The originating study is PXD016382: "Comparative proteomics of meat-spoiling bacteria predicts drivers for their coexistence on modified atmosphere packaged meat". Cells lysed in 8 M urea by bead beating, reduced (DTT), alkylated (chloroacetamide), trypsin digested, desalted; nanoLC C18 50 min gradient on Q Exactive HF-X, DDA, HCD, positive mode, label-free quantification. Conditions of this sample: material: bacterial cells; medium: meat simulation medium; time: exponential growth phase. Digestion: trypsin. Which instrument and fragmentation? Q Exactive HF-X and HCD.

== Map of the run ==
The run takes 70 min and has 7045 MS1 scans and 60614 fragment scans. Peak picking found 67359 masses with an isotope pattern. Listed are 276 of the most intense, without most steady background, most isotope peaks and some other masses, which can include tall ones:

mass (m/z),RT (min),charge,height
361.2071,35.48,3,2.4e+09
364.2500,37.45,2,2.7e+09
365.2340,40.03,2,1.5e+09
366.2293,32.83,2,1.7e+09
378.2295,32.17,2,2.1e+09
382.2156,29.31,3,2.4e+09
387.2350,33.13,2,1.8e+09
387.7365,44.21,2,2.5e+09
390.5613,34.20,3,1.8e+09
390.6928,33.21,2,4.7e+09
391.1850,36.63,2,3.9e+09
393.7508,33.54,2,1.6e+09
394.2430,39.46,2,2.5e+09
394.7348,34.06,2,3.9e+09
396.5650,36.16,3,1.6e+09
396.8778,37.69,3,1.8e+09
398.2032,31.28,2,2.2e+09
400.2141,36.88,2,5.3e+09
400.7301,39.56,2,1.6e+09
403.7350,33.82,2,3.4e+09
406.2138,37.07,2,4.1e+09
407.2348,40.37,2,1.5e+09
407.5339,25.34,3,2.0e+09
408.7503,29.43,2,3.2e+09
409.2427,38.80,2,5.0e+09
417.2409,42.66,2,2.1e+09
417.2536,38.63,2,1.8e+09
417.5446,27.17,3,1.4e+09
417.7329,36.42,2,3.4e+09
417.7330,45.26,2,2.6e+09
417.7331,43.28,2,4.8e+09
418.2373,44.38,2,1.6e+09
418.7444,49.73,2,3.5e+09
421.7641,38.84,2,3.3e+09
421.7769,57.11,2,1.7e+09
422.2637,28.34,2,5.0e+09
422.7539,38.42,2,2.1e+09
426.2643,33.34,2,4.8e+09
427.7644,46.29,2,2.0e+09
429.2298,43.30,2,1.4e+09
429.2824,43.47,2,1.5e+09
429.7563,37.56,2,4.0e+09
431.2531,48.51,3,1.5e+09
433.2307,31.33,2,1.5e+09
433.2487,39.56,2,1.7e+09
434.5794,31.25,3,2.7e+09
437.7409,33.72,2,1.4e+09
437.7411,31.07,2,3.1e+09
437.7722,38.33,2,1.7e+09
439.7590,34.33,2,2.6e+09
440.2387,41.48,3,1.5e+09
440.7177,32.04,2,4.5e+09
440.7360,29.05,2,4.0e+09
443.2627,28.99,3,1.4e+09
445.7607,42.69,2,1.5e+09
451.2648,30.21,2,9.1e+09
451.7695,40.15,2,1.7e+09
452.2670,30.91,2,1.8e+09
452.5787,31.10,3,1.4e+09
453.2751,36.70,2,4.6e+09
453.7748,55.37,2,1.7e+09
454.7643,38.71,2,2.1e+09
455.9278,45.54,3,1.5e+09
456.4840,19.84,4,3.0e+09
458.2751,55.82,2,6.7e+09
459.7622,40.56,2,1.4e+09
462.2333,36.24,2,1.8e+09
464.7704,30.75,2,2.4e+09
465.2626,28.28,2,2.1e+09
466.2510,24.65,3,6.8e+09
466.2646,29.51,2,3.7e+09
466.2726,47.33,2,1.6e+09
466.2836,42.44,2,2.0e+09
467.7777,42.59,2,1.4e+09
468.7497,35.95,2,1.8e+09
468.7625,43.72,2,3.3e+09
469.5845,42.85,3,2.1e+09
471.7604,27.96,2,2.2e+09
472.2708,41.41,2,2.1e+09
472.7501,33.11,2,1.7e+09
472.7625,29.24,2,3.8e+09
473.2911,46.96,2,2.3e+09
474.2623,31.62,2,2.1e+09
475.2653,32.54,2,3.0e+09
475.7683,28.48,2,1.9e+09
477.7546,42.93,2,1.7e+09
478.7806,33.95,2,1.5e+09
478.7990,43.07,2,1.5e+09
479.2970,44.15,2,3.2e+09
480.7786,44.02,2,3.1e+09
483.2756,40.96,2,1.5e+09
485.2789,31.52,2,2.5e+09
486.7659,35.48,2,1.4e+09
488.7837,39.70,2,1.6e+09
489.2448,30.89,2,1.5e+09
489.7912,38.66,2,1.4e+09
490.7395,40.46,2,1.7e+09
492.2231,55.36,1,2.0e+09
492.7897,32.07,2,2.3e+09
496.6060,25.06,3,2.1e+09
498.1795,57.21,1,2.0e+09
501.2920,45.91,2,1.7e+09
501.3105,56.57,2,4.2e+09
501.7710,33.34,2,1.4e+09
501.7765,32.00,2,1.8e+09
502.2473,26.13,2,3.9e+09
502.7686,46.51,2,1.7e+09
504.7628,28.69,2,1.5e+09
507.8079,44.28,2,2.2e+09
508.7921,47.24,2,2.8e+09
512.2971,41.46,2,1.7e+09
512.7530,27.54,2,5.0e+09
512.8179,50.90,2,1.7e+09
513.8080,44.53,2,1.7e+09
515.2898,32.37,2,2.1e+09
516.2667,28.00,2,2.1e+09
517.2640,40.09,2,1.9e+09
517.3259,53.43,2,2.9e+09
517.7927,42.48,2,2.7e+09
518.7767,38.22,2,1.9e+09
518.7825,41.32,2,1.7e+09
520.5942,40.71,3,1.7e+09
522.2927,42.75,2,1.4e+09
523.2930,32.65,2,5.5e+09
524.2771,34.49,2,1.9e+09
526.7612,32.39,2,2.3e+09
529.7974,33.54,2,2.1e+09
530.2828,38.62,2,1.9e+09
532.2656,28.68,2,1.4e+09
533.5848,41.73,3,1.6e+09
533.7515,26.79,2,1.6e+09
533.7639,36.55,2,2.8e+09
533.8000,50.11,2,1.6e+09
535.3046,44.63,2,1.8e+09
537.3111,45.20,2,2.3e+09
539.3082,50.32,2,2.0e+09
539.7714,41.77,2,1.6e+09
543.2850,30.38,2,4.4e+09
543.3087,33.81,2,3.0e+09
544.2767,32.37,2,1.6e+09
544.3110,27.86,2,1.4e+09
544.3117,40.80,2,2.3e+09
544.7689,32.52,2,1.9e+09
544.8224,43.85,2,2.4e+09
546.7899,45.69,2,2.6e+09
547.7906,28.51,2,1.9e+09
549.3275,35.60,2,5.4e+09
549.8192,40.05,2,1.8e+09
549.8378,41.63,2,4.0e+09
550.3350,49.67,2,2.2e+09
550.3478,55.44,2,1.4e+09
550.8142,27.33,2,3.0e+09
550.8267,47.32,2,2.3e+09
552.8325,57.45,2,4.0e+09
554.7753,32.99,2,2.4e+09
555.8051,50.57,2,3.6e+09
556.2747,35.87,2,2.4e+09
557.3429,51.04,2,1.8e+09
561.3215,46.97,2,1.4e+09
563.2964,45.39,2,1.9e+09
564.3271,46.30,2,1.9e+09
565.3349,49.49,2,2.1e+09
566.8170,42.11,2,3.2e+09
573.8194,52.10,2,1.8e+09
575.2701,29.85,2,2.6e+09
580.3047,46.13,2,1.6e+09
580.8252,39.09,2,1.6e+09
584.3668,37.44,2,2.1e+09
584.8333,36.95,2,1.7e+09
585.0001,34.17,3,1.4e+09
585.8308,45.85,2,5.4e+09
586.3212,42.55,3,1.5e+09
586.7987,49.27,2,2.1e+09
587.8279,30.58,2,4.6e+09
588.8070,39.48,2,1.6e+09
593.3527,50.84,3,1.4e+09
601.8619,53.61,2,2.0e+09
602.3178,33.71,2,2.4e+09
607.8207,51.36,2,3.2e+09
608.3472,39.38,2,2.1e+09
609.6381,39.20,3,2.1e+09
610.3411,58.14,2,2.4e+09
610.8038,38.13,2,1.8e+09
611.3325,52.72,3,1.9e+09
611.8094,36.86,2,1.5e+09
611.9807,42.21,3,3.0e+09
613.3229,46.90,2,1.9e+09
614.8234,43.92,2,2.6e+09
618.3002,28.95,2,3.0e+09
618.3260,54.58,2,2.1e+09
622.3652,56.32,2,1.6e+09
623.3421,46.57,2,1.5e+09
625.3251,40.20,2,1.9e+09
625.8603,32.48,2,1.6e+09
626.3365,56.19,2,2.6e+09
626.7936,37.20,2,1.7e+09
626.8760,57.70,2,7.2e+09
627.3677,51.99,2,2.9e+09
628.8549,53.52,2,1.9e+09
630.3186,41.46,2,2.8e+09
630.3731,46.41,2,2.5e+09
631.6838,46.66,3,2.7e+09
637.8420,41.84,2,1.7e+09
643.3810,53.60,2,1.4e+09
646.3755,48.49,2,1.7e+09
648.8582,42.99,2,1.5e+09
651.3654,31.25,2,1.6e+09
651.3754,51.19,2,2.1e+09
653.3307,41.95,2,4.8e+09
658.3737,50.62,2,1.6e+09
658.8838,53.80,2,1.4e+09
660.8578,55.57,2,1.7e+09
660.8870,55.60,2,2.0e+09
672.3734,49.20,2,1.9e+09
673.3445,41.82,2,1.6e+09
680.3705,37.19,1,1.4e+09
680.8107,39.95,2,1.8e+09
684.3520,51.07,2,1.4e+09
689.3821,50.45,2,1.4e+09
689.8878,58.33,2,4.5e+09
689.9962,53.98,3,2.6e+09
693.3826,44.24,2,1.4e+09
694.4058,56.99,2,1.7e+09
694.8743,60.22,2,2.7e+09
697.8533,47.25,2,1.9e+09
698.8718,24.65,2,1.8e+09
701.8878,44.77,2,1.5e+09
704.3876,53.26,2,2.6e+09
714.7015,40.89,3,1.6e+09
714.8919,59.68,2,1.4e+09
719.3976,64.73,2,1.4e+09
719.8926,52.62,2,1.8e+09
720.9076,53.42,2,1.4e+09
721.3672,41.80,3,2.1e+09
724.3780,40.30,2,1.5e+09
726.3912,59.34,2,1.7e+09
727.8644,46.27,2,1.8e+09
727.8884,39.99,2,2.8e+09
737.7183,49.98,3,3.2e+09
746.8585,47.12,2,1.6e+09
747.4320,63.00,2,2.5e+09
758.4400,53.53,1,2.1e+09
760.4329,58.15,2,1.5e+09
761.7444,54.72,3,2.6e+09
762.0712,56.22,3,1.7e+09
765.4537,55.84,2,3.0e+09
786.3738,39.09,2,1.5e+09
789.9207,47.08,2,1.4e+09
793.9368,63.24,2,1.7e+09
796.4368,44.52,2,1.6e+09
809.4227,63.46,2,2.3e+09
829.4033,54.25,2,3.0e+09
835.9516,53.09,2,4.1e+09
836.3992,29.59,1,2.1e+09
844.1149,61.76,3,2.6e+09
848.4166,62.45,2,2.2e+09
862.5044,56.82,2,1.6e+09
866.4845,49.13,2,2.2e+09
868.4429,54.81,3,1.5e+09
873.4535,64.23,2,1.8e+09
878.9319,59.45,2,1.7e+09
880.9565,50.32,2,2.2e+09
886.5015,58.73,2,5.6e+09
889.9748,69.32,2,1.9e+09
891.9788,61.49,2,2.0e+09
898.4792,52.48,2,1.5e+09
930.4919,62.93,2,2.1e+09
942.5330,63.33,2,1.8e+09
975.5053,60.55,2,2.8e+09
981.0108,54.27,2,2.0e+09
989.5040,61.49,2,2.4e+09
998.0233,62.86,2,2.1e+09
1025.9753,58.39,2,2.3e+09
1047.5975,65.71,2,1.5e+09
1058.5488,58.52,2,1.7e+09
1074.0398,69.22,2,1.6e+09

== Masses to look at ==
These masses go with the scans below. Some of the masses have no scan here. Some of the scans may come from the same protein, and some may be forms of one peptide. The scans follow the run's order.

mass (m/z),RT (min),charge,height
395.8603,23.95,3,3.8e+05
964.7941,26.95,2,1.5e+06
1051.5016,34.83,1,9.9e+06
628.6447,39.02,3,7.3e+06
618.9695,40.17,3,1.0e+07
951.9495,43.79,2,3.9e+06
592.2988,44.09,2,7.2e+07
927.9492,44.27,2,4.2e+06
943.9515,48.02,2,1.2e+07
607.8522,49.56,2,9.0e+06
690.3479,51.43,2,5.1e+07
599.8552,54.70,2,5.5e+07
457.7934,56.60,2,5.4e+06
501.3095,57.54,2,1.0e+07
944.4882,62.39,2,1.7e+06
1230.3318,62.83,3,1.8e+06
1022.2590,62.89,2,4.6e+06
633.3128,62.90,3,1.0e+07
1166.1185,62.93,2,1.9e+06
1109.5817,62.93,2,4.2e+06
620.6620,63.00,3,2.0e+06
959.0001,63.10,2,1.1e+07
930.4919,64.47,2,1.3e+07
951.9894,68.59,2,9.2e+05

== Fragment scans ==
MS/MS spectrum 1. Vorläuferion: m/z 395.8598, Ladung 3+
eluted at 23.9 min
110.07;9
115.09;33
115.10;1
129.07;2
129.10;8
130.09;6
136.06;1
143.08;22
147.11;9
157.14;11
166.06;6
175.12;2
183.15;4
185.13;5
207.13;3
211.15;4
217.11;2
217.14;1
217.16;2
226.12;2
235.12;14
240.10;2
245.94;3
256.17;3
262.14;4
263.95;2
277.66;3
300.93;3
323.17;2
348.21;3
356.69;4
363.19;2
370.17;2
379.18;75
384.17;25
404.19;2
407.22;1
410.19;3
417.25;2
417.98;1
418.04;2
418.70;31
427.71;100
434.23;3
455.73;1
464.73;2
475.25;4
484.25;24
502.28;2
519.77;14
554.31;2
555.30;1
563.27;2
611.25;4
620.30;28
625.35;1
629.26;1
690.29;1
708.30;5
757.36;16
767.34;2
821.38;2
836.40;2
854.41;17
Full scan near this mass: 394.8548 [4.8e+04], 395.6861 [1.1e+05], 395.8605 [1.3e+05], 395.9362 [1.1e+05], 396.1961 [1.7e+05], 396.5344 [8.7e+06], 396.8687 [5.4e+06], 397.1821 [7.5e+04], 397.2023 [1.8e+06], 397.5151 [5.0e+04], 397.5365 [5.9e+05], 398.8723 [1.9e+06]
Top candidate: no reliable match

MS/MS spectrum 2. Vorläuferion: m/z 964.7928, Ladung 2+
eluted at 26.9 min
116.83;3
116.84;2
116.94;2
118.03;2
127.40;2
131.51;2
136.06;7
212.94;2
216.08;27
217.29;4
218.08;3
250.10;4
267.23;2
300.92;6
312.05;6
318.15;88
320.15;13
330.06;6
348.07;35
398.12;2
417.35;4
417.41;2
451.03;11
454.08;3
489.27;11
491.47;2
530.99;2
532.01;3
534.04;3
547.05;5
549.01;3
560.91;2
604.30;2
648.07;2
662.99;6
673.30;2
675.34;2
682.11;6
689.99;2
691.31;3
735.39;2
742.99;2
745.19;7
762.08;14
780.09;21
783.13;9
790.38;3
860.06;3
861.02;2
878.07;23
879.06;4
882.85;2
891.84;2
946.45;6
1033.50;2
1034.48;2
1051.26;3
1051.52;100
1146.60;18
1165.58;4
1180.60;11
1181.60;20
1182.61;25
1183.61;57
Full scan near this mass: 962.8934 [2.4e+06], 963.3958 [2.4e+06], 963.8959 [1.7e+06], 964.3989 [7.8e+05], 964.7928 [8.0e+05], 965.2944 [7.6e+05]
Top candidate: unknown

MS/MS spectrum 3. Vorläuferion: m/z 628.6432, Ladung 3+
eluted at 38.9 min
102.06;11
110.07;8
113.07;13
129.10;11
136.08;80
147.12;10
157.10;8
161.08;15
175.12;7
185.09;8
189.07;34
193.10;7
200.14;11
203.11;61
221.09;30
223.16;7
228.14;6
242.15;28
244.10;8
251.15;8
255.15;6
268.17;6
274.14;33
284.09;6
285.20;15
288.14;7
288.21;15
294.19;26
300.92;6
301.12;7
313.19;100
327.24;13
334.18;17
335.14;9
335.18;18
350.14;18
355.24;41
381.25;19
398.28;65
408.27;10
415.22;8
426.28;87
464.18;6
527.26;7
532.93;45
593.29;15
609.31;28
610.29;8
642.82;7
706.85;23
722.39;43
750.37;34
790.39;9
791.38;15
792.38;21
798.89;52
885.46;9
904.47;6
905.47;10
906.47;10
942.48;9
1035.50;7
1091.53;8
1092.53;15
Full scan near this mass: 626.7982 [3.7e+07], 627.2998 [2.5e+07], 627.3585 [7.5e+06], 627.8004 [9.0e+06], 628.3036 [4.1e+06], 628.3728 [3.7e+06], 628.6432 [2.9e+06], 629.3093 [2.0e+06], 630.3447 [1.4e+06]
Top candidate: unidentified

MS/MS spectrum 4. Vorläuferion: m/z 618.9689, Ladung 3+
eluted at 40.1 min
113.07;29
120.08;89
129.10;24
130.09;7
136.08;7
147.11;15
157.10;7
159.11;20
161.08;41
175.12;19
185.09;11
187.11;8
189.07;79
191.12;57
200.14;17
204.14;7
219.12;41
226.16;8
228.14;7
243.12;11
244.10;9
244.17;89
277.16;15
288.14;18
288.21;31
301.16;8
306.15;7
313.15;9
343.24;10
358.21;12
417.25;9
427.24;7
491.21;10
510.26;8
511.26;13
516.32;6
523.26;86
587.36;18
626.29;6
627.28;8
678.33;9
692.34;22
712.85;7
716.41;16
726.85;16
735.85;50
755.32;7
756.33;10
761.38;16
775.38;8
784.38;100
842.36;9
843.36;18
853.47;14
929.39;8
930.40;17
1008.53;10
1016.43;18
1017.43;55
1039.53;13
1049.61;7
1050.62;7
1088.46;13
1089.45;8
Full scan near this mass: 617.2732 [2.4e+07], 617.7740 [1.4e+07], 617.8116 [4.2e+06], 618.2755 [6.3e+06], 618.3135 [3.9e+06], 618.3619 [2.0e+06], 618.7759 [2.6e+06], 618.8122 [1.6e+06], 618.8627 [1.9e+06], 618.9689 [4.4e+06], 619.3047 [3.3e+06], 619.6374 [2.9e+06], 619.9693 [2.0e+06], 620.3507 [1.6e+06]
Top candidate: GMVPSGAS[Formyl]TGEHEAVELR (low, 55%) / GMVPSGAST[Formyl]GEHEAVELR (very low, 20%) / GMVPS[Formyl]GASTGEHEAVELR (very low, 15%) / another sequence or form (very low, 10%)
Too few site-determining ions to place the modification firmly.
Source protein: Enolase (eno, A0AB35G0D6)
Matched peaks for the first candidate:
784.38: y15^2
523.26: y15^3
189.07: b2
735.85: y14^2
161.08: a2
288.21: y2
692.34: y13^2
175.12: y1
587.36: y5
288.14: b3
716.41: y6
726.85: y14-H2O^2
853.47: y7
511.26: y9-H2O^2
1039.53: y9
244.10: internal-GAS[Formyl]
417.25: y3
313.15: internal-PSGA
775.38: y15-H2O^2
427.24: y7^2
516.32: y4

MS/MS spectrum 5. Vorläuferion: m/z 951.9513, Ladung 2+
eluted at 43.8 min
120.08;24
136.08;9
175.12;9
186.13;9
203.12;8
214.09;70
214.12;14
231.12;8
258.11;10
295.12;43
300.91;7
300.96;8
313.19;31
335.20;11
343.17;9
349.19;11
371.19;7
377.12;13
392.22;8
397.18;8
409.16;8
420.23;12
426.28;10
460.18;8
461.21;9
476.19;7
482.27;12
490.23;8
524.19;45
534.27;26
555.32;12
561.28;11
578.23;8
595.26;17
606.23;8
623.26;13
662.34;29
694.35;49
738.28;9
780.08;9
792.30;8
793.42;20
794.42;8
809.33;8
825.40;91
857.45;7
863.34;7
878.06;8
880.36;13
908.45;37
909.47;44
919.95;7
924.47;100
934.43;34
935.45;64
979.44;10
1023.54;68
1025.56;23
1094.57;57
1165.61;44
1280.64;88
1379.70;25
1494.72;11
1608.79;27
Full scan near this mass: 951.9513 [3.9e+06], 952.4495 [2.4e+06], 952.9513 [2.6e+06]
Top candidate: FM[Oxidation]NDVDAAVVYQNASSR (high, 99%)
Source protein: Gamma-glutamyl phosphate reductase (proA, A0A9Q3XVQ5)
Matched peaks:
924.47: y8
825.40: y7
1280.64: y12
1023.54: y9
1094.57: y10
524.19: b4
1165.61: y11
295.12: b2
662.34: y6
1608.79: y15
534.27: y5
1379.70: y13
120.08: immonium F
595.26: a5
623.26: b5
377.12: internal-M[Oxidation]ND
880.36: b8
420.23: y4
349.19: y3
979.44: b9
258.11: internal-DAA
175.12: y1
136.08: immonium Y
738.28: b6
231.12: b2-CH4SO
606.23: b5-NH3
409.16: b3
809.33: b7
792.30: b7-NH3
863.34: b8-NH3
919.95: prec-CH4SO^2
476.19: internal-M[Oxidation]NDV

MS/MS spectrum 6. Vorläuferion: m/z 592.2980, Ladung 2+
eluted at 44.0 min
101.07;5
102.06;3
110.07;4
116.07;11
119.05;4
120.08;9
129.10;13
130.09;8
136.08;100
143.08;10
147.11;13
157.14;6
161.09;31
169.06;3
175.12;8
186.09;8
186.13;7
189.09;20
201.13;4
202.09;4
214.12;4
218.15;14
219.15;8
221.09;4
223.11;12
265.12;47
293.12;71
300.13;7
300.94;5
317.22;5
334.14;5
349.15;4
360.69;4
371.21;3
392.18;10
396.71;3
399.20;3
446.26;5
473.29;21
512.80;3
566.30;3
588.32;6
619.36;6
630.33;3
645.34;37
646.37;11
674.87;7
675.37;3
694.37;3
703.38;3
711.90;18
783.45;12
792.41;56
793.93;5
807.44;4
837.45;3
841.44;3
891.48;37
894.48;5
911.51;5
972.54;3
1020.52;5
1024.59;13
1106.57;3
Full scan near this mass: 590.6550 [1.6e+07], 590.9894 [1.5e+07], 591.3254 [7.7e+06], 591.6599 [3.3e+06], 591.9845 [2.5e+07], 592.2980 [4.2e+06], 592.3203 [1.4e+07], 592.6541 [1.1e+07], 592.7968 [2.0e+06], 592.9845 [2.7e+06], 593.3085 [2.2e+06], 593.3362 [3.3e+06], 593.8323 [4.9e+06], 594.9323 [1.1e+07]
Top candidate: YEVFGDGQIR (high, 99%)
Source protein: Gamma-glutamyl phosphate reductase (proA, A0A9Q3XVQ5)
Matched peaks:
136.08: immonium Y
293.12: b2
792.41: y7
265.12: a2
645.34: y6
891.48: y8
473.29: y4
392.18: b3
120.08: immonium F
186.09: internal-GQ
175.12: y1
588.32: y5
101.07: immonium Q
1020.52: y9
102.06: immonium E

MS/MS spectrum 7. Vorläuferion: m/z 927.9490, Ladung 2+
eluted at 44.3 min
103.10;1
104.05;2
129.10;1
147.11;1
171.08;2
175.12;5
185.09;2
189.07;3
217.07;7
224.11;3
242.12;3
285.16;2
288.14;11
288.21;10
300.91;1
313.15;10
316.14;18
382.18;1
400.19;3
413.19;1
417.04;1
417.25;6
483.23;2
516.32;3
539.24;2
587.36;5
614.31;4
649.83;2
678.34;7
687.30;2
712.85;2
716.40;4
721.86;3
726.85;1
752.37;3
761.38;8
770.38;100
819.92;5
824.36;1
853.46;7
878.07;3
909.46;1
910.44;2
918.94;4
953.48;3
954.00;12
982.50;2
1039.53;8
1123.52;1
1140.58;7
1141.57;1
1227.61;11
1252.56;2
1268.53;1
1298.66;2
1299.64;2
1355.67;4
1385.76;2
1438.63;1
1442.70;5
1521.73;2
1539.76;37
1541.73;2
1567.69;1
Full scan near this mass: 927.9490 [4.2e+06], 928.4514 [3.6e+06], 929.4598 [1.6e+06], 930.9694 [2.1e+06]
Top candidate: [Formyl]-GMVPSGASTGEHEAVELR (fairly high, 85%) / another sequence or form (very low, 15%)
Source protein: Enolase (eno, A0AB35G0D6)
Matched peaks:
770.38: y15^2
1539.76: y15
316.14: b3
288.14: a3
1227.61: y11
288.21: y2
313.15: internal-PSGA
761.38: y15-H2O^2
1039.53: y9
217.07: b2
853.46: y7
678.34: y13^2
1140.58: y10
417.25: y3
819.92: y16^2
1442.70: y14
587.36: y5
175.12: y1
918.94: prec-H2O^2
1355.67: y13
716.40: y6
614.31: y11^2
242.12: internal-PSG
400.19: internal-PSGAS
189.07: a2
224.11: internal-PSG-H2O
516.32: y4
721.86: y14^2
104.05: immonium M
1298.66: y12
185.09: internal-PS
982.50: y8
649.83: y12^2
539.24: b6-H2O
712.85: y14-H2O^2
413.19: b4
1567.69: b16
1268.53: b13

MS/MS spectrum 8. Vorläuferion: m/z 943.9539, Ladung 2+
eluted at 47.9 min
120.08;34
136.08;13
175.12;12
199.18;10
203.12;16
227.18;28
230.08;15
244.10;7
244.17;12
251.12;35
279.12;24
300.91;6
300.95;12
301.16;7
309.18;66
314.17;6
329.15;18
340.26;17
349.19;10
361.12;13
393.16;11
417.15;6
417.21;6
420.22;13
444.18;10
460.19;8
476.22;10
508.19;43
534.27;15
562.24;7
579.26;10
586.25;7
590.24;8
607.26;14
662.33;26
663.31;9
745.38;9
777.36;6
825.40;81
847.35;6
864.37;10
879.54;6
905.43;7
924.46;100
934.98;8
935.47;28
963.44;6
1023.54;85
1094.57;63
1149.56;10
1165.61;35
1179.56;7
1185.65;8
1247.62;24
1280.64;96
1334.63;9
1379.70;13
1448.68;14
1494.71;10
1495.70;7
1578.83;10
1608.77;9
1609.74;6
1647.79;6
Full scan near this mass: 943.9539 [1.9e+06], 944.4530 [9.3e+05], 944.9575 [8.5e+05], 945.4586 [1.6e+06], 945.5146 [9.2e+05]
Relative to scan 5, this peptide measures about 15.99 Da lighter. Recurring here: scan 5's y7, y8, y9, y10, y11, y12, y13 and y15. Shifted by that mass: that scan's b2 to 279.12, b3 to 393.16, b4 to 508.19, b5 to 607.26, b8 to 864.37.
Top candidate: FMNDVDAAVVYQNASSR (high, 99%)
Source protein: Gamma-glutamyl phosphate reductase (proA, A0A9Q3XVQ5)
Matched peaks:
924.46: y8
1280.64: y12
1023.54: y9
825.40: y7
1094.57: y10
508.19: b4
1165.61: y11
251.12: a2
120.08: immonium F
662.33: y6
279.12: b2
329.15: internal-NDV
230.08: internal-ND
534.27: y5
607.26: b5
361.12: internal-MND
420.22: y4
136.08: immonium Y
1379.70: y13
175.12: y1
393.16: b3
579.26: a5
864.37: b8
349.19: y3
444.18: internal-NDVD
1608.77: y15
460.19: internal-MNDV
590.24: b5-NH3
963.44: b9
847.35: b8-NH3

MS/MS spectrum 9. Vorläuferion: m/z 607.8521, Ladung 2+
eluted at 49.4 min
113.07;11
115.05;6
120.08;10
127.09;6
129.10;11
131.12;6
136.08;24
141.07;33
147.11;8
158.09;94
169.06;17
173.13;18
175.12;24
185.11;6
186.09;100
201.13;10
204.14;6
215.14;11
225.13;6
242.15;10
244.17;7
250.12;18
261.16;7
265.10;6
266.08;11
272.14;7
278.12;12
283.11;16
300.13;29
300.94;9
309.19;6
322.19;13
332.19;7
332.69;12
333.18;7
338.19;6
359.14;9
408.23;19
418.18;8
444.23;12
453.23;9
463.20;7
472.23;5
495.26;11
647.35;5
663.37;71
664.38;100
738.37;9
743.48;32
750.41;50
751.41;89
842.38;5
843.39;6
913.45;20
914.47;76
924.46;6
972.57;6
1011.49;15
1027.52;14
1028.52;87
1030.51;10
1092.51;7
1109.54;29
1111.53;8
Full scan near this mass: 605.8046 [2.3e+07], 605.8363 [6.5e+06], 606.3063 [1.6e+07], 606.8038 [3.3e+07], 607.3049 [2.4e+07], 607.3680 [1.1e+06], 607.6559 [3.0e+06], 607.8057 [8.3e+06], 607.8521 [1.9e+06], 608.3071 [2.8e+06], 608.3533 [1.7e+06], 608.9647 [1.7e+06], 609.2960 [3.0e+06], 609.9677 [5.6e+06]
Top candidate: GPM[Oxidation]GLPALTTIK (low, 50%) / another sequence or form (low, 50%)
Source protein: Gamma-glutamyl phosphate reductase (proA, A0A9Q3XVQ5), if the peptide is right
Matched peaks:
743.48: y7
359.14: b4
147.11: y1
127.09: a2
472.23: b5

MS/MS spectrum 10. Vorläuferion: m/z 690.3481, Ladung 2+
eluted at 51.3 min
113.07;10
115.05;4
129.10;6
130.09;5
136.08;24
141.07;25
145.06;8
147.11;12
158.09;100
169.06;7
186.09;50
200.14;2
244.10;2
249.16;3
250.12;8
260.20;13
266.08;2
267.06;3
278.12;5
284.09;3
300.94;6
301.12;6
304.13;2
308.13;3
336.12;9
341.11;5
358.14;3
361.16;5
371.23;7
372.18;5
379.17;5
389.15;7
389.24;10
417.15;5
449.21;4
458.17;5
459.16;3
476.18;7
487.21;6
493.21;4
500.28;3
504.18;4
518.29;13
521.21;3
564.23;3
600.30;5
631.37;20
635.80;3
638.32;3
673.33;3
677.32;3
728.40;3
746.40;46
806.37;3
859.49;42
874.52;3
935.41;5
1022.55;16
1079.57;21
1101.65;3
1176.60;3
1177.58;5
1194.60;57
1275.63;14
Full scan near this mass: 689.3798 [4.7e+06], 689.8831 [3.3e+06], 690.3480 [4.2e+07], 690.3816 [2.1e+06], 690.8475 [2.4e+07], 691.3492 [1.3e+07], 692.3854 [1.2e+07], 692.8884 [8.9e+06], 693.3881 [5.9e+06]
Top candidate: unidentified

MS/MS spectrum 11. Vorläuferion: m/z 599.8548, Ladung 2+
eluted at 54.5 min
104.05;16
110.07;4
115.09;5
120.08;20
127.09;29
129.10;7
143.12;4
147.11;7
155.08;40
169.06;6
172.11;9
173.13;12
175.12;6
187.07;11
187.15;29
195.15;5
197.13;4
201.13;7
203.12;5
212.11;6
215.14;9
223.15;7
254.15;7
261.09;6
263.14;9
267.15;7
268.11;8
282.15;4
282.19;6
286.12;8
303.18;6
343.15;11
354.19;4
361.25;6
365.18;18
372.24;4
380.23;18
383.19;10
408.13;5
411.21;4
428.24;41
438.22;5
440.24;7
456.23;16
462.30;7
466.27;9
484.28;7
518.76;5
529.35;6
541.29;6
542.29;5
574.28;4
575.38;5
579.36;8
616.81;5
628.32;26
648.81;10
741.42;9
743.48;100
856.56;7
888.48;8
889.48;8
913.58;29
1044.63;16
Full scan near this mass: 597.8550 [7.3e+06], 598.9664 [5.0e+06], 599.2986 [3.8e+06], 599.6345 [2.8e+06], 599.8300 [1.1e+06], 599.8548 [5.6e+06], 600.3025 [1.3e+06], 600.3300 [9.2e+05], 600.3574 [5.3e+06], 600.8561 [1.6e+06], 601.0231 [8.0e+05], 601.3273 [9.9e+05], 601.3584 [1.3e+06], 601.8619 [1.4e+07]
Top candidate: GPMGLPALTTIK (high, 99%)
Source protein: Gamma-glutamyl phosphate reductase (proA, A0A9Q3XVQ5)
Matched peaks:
743.48: y7
428.24: a5
155.08: b2
187.15: internal-LT-CO
127.09: a2
913.58: y9
104.05: immonium M
456.23: b5
1044.63: y10
343.15: b4
215.14: internal-LT
268.11: b3-H2O
286.12: b3
856.56: y8
462.30: y4
147.11: y1
484.28: internal-PALTT
129.10: y1-H2O
361.25: y3
282.19: internal-LPA
438.22: b5-H2O
575.38: y5
372.24: y7^2
197.13: internal-LT-H2O
Probable second peptide in the scan: EGLTVMEM[Oxidation]FISTHGAR, 3+, precursor 598.96. Ions: y1 175.12, b2 187.07, y3 303.18, y4 440.24, y5 541.29, y6 628.32, y8 888.48

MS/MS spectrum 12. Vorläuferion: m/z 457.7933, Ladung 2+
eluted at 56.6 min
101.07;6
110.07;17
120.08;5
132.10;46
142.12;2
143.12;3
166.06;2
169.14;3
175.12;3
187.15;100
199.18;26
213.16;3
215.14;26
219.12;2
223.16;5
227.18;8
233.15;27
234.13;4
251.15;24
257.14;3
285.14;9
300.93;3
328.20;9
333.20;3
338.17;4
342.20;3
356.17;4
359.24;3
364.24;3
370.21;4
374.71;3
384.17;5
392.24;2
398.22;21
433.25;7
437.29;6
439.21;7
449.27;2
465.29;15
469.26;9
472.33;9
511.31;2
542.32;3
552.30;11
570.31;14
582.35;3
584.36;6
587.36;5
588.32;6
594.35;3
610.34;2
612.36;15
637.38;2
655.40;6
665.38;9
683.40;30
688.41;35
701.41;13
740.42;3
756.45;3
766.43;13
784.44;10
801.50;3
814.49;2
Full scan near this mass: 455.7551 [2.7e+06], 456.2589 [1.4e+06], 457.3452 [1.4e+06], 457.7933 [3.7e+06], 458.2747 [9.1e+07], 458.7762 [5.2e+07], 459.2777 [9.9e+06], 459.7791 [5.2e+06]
Top candidate: LITDIIAR (fairly high, 90%)
Source protein: Enolase (eno, A0AB35G0D6)
Matched peaks:
688.41: y6
199.18: a2
472.33: y4
227.18: b2
587.36: y5
359.24: y3
801.50: y7
175.12: y1

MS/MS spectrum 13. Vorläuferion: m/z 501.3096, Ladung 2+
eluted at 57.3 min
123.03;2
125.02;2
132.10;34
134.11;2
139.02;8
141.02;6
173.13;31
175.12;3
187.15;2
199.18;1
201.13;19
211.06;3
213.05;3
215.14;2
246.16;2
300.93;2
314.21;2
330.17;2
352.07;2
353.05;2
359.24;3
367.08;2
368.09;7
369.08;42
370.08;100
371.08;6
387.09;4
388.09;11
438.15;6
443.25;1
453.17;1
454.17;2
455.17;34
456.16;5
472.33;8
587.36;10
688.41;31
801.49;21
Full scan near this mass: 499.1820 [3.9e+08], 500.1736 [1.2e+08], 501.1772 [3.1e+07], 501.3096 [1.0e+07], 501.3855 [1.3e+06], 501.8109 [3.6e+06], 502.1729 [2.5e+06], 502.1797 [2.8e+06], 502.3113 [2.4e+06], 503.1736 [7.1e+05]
Compared with scan 12, this peptide measures about 87.03 Da heavier. Shared peaks include that scan's y1, y3, y4, y5, y6 and y7. Shifted by that mass: that scan's b2 to 314.21 (b3 here).
Top candidate: SLITDIIAR (high, 99%)
Source protein: Enolase (eno, A0AB35G0D6)
Matched peaks:
173.13: a2
688.41: y6
801.49: y7
201.13: b2
587.36: y5
472.33: y4
359.24: y3
175.12: y1
314.21: b3
246.16: y2
330.17: internal-ITD
443.25: internal-LITD

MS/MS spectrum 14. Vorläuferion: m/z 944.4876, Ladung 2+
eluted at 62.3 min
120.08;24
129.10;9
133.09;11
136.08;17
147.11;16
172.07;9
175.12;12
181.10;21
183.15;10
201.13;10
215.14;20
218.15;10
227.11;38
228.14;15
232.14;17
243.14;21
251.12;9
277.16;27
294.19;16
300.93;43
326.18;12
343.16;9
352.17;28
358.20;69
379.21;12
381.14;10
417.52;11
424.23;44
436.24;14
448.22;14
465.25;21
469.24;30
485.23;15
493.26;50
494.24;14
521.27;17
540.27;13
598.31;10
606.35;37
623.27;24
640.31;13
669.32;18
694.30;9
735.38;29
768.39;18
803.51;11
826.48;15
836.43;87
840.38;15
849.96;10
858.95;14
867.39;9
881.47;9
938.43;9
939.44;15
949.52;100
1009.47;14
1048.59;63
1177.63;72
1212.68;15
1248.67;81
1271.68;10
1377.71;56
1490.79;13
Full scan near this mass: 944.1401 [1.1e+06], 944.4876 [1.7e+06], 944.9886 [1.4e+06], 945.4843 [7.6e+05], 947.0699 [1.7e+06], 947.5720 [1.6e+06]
Top candidate: GNPT[Formyl]LEAEVITELGGFGR (fairly high, 85%) / another sequence or form (very low, 15%)
Source protein: Enolase (eno, A0AB35G0D6)
Matched peaks:
949.52: y9
836.43: y8
1248.67: y12
1177.63: y11
1048.59: y10
1377.71: y13
493.26: y5
227.11: internal-PT[Formyl]
606.35: y6
469.24: internal-PT[Formyl]LE
735.38: y7
120.08: immonium F
623.27: b6-NH3
243.14: internal-T[Formyl]L
215.14: internal-IT
669.32: internal-PT[Formyl]LEAE
232.14: y2
228.14: internal-LGG
840.38: b8
939.44: b9
436.24: y4
858.95: y16^2
1490.79: y14
540.27: internal-PT[Formyl]LEA
640.31: b6
175.12: y1
379.21: y3
381.14: b4-NH3
172.07: b2
694.30: b7-NH3

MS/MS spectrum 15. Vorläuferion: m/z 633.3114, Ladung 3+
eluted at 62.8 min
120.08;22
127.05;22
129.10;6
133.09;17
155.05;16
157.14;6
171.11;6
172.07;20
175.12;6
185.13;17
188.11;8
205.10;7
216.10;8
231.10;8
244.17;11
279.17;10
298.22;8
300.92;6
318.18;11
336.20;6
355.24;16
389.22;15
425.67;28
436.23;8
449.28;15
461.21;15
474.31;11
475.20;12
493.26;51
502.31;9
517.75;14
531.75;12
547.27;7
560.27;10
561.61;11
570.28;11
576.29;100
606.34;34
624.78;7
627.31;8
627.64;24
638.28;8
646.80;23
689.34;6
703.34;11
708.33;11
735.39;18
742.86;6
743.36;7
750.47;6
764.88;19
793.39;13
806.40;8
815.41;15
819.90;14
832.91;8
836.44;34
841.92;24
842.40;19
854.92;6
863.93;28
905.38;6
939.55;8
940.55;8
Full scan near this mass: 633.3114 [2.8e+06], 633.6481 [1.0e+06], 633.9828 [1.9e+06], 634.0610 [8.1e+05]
Relative to scan 14, the neutral mass is about 9.95 Da heavier. The peaks in common include that scan's b2, y1, y4, y5, y6, y7 and y8. Shifted by that mass, divided by the ion's charge: that scan's y16^2 to 863.93.
Top candidate: GNPTLEAEVITELGGFGR with a calcium ion in place of two protons (+37.947 Da); the site is not settled (fairly high, 90%)
Source protein: Enolase (eno, A0AB35G0D6)
Matched peaks:
576.29: y16^3
493.26: y5
836.44: y8
606.34: y6
863.93: y16^2
627.64: prec-NH3^3
120.08: immonium F
172.07: b2
764.88: y14^2
735.39: y7
155.05: b2-NH3
815.41: y15^2
708.33: y13^2
627.31: prec-H2O^3
436.23: y4
806.40: y15-H2O^2
854.92: y16-H2O^2
175.12: y1

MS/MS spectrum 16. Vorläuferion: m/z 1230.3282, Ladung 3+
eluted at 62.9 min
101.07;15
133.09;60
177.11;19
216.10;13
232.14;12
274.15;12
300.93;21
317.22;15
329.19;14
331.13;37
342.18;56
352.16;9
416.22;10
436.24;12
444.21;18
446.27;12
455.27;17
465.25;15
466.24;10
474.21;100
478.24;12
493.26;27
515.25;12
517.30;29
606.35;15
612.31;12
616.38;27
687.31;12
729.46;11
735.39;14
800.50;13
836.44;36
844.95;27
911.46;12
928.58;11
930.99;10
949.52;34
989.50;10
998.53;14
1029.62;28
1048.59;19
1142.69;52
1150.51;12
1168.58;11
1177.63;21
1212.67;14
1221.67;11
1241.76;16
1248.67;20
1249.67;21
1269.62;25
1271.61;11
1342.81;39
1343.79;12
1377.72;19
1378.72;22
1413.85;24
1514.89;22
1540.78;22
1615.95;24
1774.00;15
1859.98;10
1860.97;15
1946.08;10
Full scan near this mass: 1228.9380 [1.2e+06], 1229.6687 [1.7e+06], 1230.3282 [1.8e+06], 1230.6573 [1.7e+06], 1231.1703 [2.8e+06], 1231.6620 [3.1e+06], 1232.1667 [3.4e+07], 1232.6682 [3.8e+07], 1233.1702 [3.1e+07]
Compared with scan 15, this peptide measures about 1791.05 Da heavier. Recurring here: scan 15's y4, y5, y6, y7 and y8.
Top candidate: M[Oxidation]SLITDIIAREVLDSRGNPTLEAEVITELGGFGR (fairly high, 90%)
Source protein: Enolase (eno, A0AB35G0D6)
Matched peaks:
836.44: y8
949.52: y9
493.26: y5
844.95: y16^2
1378.72: y13 M+1
1177.63: y11
1249.67: y12 M+1
1248.67: y12
1377.72: y13
1048.59: y10
606.35: y6
1860.97: y18 M+1
735.39: y7
436.24: y4
232.14: y2
1859.98: y18
Probable second peptide in the scan: TNDIAGDGTTTATVLTQAIVAEGLK, 2+, precursor 1230.66. Ions: b2 216.10, y3 317.22, b3 331.13, b4 444.21, y4 446.27, b5 515.25, y5 517.30, y6 616.38, b7 687.31, y7 729.46, y8 800.50, y11 1142.69, y12 1241.76, y13 1342.81, y14 1413.85, y15 1514.89, y16 1615.95

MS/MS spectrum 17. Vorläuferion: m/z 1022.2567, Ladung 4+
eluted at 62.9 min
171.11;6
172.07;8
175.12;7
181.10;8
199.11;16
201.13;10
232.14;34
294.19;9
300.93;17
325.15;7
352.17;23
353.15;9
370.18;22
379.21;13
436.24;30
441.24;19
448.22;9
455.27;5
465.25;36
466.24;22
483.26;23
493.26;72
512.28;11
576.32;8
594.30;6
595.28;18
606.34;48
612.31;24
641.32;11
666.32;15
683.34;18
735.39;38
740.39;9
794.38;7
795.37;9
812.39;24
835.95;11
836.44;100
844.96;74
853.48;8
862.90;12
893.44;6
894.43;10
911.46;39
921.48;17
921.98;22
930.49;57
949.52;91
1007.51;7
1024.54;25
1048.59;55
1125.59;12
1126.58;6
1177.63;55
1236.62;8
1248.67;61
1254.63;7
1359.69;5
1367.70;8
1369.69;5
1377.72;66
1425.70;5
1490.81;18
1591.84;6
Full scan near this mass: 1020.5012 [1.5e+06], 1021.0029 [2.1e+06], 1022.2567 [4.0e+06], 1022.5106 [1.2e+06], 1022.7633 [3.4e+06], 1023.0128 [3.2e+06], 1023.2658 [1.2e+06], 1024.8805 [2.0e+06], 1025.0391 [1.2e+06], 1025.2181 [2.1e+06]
Top candidate: GNPTLEAEVITELGGFGRGMVPSGASTGEHEAVELRDGDK with an M+3 precursor (fairly high, 90%)
Source protein: Enolase (eno, A0AB35G0D6)
Matched peaks:
493.26: y9-NH3^2
911.46: b9
465.25: b5-H2O
1024.54: b10
612.31: b6
812.39: b8
352.17: b4-H2O
483.26: b5
466.24: b5-NH3
921.98: b18^2 M+1
370.18: b4
441.24: internal-PTLE
595.28: b6-NH3
683.34: b7
921.48: b18^2
666.32: b7-NH3
1125.59: b11
641.32: internal-PTLEAE
512.28: internal-PTLEA
894.43: b9-NH3
795.37: b8-NH3
353.15: b4-NH3
1236.62: b12-H2O
172.07: b2
1254.63: b12
1007.51: b10-NH3
794.38: b8-H2O
594.30: b6-H2O
893.44: b9-H2O
455.27: a5

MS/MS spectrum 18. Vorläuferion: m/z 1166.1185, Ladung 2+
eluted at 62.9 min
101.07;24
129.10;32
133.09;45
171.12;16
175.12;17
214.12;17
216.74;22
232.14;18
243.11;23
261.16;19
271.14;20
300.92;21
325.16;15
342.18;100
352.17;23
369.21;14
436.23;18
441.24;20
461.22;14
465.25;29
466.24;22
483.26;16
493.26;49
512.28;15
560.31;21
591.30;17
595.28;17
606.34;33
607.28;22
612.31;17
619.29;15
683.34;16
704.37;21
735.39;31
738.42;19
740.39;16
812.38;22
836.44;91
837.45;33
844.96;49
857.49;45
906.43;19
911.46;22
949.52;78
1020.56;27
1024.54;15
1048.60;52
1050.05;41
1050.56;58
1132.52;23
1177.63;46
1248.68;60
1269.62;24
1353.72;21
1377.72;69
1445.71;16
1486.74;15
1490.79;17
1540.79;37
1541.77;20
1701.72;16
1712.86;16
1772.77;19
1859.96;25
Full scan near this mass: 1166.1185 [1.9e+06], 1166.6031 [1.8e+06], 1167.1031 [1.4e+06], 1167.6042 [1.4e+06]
Compared with scan 15, this peptide measures about 433.31 Da heavier. Shared peaks include scan 15's y1, y4, y5, y6, y7 and y8.
Top candidate: LDSRGNPTLEAEVITELGGFGR (high, 99%)
Source protein: Enolase (eno, A0AB35G0D6)
Matched peaks:
836.44: y8
949.52: y9
1377.72: y13
1248.68: y12
1050.56: b20^2
1048.60: y10
493.26: y5
844.96: y16^2
1177.63: y11
606.34: y6
735.39: y7
1859.96: y18
441.24: internal-PTLE
436.23: y4
232.14: y2
1490.79: y14
175.12: y1
683.34: b13-NH3^2
512.28: internal-PTLEA

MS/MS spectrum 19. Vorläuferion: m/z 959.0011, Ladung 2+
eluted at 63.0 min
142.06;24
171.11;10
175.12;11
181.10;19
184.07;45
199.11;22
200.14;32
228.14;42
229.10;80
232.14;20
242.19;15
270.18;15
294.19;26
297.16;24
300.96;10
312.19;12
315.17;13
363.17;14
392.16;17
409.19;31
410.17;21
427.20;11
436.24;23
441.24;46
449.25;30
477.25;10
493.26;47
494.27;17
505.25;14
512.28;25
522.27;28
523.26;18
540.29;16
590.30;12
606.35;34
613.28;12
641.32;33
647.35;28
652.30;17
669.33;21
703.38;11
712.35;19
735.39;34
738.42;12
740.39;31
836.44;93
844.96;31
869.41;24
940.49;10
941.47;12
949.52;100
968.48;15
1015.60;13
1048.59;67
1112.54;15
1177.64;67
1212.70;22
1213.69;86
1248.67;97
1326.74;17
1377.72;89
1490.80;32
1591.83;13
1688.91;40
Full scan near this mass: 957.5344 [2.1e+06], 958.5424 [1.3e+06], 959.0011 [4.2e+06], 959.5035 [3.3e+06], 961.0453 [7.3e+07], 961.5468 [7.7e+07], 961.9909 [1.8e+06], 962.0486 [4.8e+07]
Relative to scan 15, the neutral mass is about 19.08 Da heavier. Recurring here: that scan's y1, y4, y5, y6, y7 and y8.
Top candidate: [Carbamidomethyl]-GNPTLEAEVITELGGFGR (low, 55%) / another sequence or form (low, 45%)
Source protein: Enolase (eno, A0AB35G0D6), if the peptide is right
Matched peaks:
949.52: y9
1248.67: y12
836.44: y8
1377.72: y13
229.10: b2
1048.59: y10
1177.64: y11
493.26: y5
441.24: internal-PTLE
228.14: internal-LGG
1688.91: y16
735.39: y7
606.35: y6
641.32: internal-PTLEAE
1490.80: y14
409.19: b4-H2O
844.96: y16^2
522.27: b5-H2O
294.19: internal-PTL-H2O
512.28: internal-PTLEA
869.41: b8
436.24: y4
199.11: internal-PT
669.33: b6
410.17: b4-NH3
232.14: y2
181.10: internal-PT-H2O
523.26: b5-NH3
652.30: b6-NH3
540.29: b5
968.48: b9
312.19: internal-PTL
427.20: b4
175.12: y1
940.49: a9
171.11: internal-LG

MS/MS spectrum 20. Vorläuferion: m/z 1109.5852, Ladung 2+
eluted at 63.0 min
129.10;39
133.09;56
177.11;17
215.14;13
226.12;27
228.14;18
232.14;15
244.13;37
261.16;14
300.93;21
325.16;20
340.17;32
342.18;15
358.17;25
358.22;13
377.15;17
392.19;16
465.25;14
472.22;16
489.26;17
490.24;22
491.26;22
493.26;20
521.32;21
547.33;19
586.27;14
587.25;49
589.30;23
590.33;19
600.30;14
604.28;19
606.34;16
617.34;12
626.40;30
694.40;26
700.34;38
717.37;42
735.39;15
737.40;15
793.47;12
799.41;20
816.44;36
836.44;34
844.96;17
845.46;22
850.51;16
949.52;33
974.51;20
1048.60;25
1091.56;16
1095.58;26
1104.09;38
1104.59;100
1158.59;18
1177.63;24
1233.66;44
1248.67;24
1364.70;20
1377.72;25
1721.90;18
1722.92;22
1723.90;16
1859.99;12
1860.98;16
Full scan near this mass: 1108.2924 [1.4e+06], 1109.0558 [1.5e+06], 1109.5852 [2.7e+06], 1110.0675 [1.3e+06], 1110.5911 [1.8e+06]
Against scan 18, the neutral mass is about 113.07 Da lighter. Recurring here: scan 18's y8, y9, y10, y11, y12, y13, y16^2 and y18.
Top candidate: DSRGNPTLEAEVITELGGFGR (fairly high, 90%)
Source protein: Enolase (eno, A0AB35G0D6)
Matched peaks:
836.44: y8
949.52: y9
1048.60: y10
1377.72: y13
1177.63: y11
1248.67: y12
845.46: y16^2 M+1
1364.70: b13-H2O
493.26: y5
228.14: internal-LGG
844.96: y16^2
606.34: y6
1860.98: y18 M+1
232.14: y2
737.40: y14-NH3^2
735.39: y7
1859.99: y18

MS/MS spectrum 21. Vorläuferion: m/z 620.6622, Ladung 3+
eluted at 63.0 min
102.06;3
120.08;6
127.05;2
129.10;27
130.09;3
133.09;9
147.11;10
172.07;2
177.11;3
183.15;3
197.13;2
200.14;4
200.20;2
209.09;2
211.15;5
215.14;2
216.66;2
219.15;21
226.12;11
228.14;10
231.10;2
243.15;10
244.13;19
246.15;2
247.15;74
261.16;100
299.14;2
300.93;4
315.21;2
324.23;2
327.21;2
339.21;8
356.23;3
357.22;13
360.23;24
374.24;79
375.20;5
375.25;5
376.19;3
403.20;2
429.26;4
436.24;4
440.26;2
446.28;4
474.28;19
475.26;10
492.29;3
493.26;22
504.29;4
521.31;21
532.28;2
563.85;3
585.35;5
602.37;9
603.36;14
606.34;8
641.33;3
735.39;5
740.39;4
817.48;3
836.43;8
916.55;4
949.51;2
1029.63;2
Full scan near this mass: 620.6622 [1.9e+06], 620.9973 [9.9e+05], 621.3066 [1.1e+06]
Compared with scan 14, the neutral mass is about 28.00 Da lighter. Recurring here: scan 14's b2, y4, y5, y6, y7, y8 and y9.
Top candidate: GNPTLEAEVITELGGFGR (fairly high, 90%)
Source protein: Enolase (eno, A0AB35G0D6)
Matched peaks:
493.26: y5
475.26: y9^2
606.34: y6
836.43: y8
120.08: immonium F
735.39: y7
436.24: y4
102.06: immonium E
172.07: b2
949.51: y9
Probable second peptide in the scan: LPIVTVLDELK, 2+, precursor 620.39. Ions: y1 147.11, b2 211.15, b3 324.23, y7 817.48, y8 916.55, y9 1029.63

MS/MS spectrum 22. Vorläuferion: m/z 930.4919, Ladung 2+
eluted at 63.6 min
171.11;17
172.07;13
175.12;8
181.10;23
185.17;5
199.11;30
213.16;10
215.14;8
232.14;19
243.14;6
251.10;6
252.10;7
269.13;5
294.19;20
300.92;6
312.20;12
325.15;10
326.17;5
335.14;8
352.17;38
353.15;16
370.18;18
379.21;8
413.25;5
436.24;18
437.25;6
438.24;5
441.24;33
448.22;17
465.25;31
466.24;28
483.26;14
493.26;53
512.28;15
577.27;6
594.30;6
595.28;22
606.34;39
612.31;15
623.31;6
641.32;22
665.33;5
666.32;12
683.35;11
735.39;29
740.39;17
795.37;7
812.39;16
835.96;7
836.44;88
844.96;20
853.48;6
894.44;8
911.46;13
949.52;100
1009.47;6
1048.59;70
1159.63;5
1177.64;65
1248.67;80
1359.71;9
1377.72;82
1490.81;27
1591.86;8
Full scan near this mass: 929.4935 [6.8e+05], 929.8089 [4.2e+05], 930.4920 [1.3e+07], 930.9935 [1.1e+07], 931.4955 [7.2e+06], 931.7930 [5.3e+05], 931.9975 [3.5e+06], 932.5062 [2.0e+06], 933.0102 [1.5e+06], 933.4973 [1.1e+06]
The same neutral mass as scan 21, in a different charge state. The peaks in common include scan 21's b2, y4, y5, y6, y7, y8 and y9.
Top candidate: GNPTLEAEVITELGGFGR (high, 99%)
Source protein: Enolase (eno, A0AB35G0D6)
Matched peaks:
949.52: y9
836.44: y8
1377.72: y13
1248.67: y12
1048.59: y10
1177.64: y11
493.26: y5
606.34: y6
352.17: b4-H2O
441.24: internal-PTLE
465.25: b5-H2O
199.11: internal-PT
735.39: y7
466.24: b5-NH3
1490.81: y14
181.10: internal-PT-H2O
595.28: b6-NH3
641.32: internal-PTLEAE
844.96: y16^2
294.19: internal-PTL-H2O
232.14: y2
436.24: y4
370.18: b4
171.11: internal-LG
353.15: b4-NH3
812.39: b8
612.31: b6
512.28: internal-PTLEA
483.26: b5
172.07: b2
911.46: b9
312.20: internal-PTL
666.32: b7-NH3
683.35: b7
213.16: internal-VI
1359.71: y13-H2O
1591.86: y15
379.21: y3
175.12: y1
894.44: b9-NH3
215.14: internal-TL
252.10: b3-NH3
835.96: y16-H2O^2
594.30: b6-H2O
243.14: internal-LE
269.13: b3
413.25: internal-AEVI
185.17: internal-VI-CO
665.33: b7-H2O
1159.63: y11-H2O

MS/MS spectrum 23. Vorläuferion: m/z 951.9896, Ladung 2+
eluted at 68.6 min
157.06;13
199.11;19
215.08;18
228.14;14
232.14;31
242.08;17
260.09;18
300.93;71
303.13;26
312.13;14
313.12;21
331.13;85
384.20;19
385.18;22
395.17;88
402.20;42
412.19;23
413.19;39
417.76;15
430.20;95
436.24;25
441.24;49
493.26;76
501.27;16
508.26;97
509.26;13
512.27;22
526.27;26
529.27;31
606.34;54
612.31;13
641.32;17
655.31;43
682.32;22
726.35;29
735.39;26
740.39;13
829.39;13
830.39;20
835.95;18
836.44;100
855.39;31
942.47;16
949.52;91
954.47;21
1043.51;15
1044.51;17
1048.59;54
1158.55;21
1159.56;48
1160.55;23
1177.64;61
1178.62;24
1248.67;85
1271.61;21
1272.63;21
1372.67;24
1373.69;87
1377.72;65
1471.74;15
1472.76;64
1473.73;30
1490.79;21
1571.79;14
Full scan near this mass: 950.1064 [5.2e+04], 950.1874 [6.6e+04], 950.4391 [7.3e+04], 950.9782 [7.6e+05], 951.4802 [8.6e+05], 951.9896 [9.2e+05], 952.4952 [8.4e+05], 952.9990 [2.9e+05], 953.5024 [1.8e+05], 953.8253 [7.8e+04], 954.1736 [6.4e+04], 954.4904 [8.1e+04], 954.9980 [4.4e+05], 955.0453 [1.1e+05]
Against scan 22, this peptide measures about 43.00 Da heavier. Recurring here: scan 22's y6, y7, y8, y9, y10, y11, y12 and y13. Shifted by that mass: that scan's b5 to 526.27, b6 to 655.31, b7 to 726.35, b8 to 855.39, b9 to 954.47.
Top candidate: [Carbamyl]-GNPTLEAEVITELGGFGR (fairly high, 90%)
Source protein: Enolase (eno, A0AB35G0D6)
Matched peaks:
836.44: y8
508.26: b5-H2O
949.52: y9
395.17: b4-H2O
1248.67: y12
493.26: y5
1377.72: y13
1177.64: y11
606.34: y6
1048.59: y10
441.24: internal-PTLE
655.31: b6
413.19: b4
232.14: y2
855.39: b8
726.35: b7
735.39: y7
526.27: b5
436.24: y4
954.47: b9
199.11: internal-PT
215.08: b2
835.95: y16-H2O^2
641.32: internal-PTLEAE
228.14: internal-LGG
312.13: b3

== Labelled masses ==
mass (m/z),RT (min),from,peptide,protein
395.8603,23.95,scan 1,unknown,-
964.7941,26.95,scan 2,unknown,-
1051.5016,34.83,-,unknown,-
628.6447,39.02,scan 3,unknown,-
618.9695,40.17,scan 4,GMVPSGAS[Formyl]TGEHEAVELR (site uncertain),eno
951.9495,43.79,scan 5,FM[Oxidation]NDVDAAVVYQNASSR,proA
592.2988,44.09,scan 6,YEVFGDGQIR,proA
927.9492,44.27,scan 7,[Formyl]-GMVPSGASTGEHEAVELR,eno
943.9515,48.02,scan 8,FMNDVDAAVVYQNASSR,proA
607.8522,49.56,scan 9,GPM[Oxidation]GLPALTTIK (uncertain),"proA, if the peptide is right"
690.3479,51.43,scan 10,unknown,-
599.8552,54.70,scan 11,GPMGLPALTTIK,proA
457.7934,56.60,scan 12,LITDIIAR,eno
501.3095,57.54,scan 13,SLITDIIAR,eno
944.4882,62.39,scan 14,GNPT[Formyl]LEAEVITELGGFGR,eno
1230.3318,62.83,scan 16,M[Oxidation]SLITDIIAREVLDSRGNPTLEAEVITELGGFGR,eno
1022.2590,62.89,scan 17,GNPTLEAEVITELGGFGRGMVPSGASTGEHEAVELRDGDK with an M+3 precursor,eno
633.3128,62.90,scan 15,"GNPTLEAEVITELGGFGR plus a calcium ion in place of two protons (+37.947 Da), site not determined",eno
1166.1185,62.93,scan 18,LDSRGNPTLEAEVITELGGFGR,eno
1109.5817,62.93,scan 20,DSRGNPTLEAEVITELGGFGR,eno
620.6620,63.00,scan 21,GNPTLEAEVITELGGFGR,eno
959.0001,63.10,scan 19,[Carbamidomethyl]-GNPTLEAEVITELGGFGR (uncertain),"eno, if the peptide is right"
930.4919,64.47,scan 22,GNPTLEAEVITELGGFGR,eno
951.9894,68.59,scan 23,[Carbamyl]-GNPTLEAEVITELGGFGR,eno

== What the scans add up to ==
- Scans 4, 7, 12, 13, 14, 15, 16, 17, 18, 20, 21, 22 and 23: 8 peptides of Enolase (eno, A0AB35G0D6). These scans cover residues 1-56 of its 441 residues. Scan 19 may belong here too.
- Scans 5, 6, 8 and 11: 3 peptides of Gamma-glutamyl phosphate reductase (proA, A0A9Q3XVQ5). These scans cover residues 353-369 and 393-414 of its 415 residues. Scan 9 may belong here too.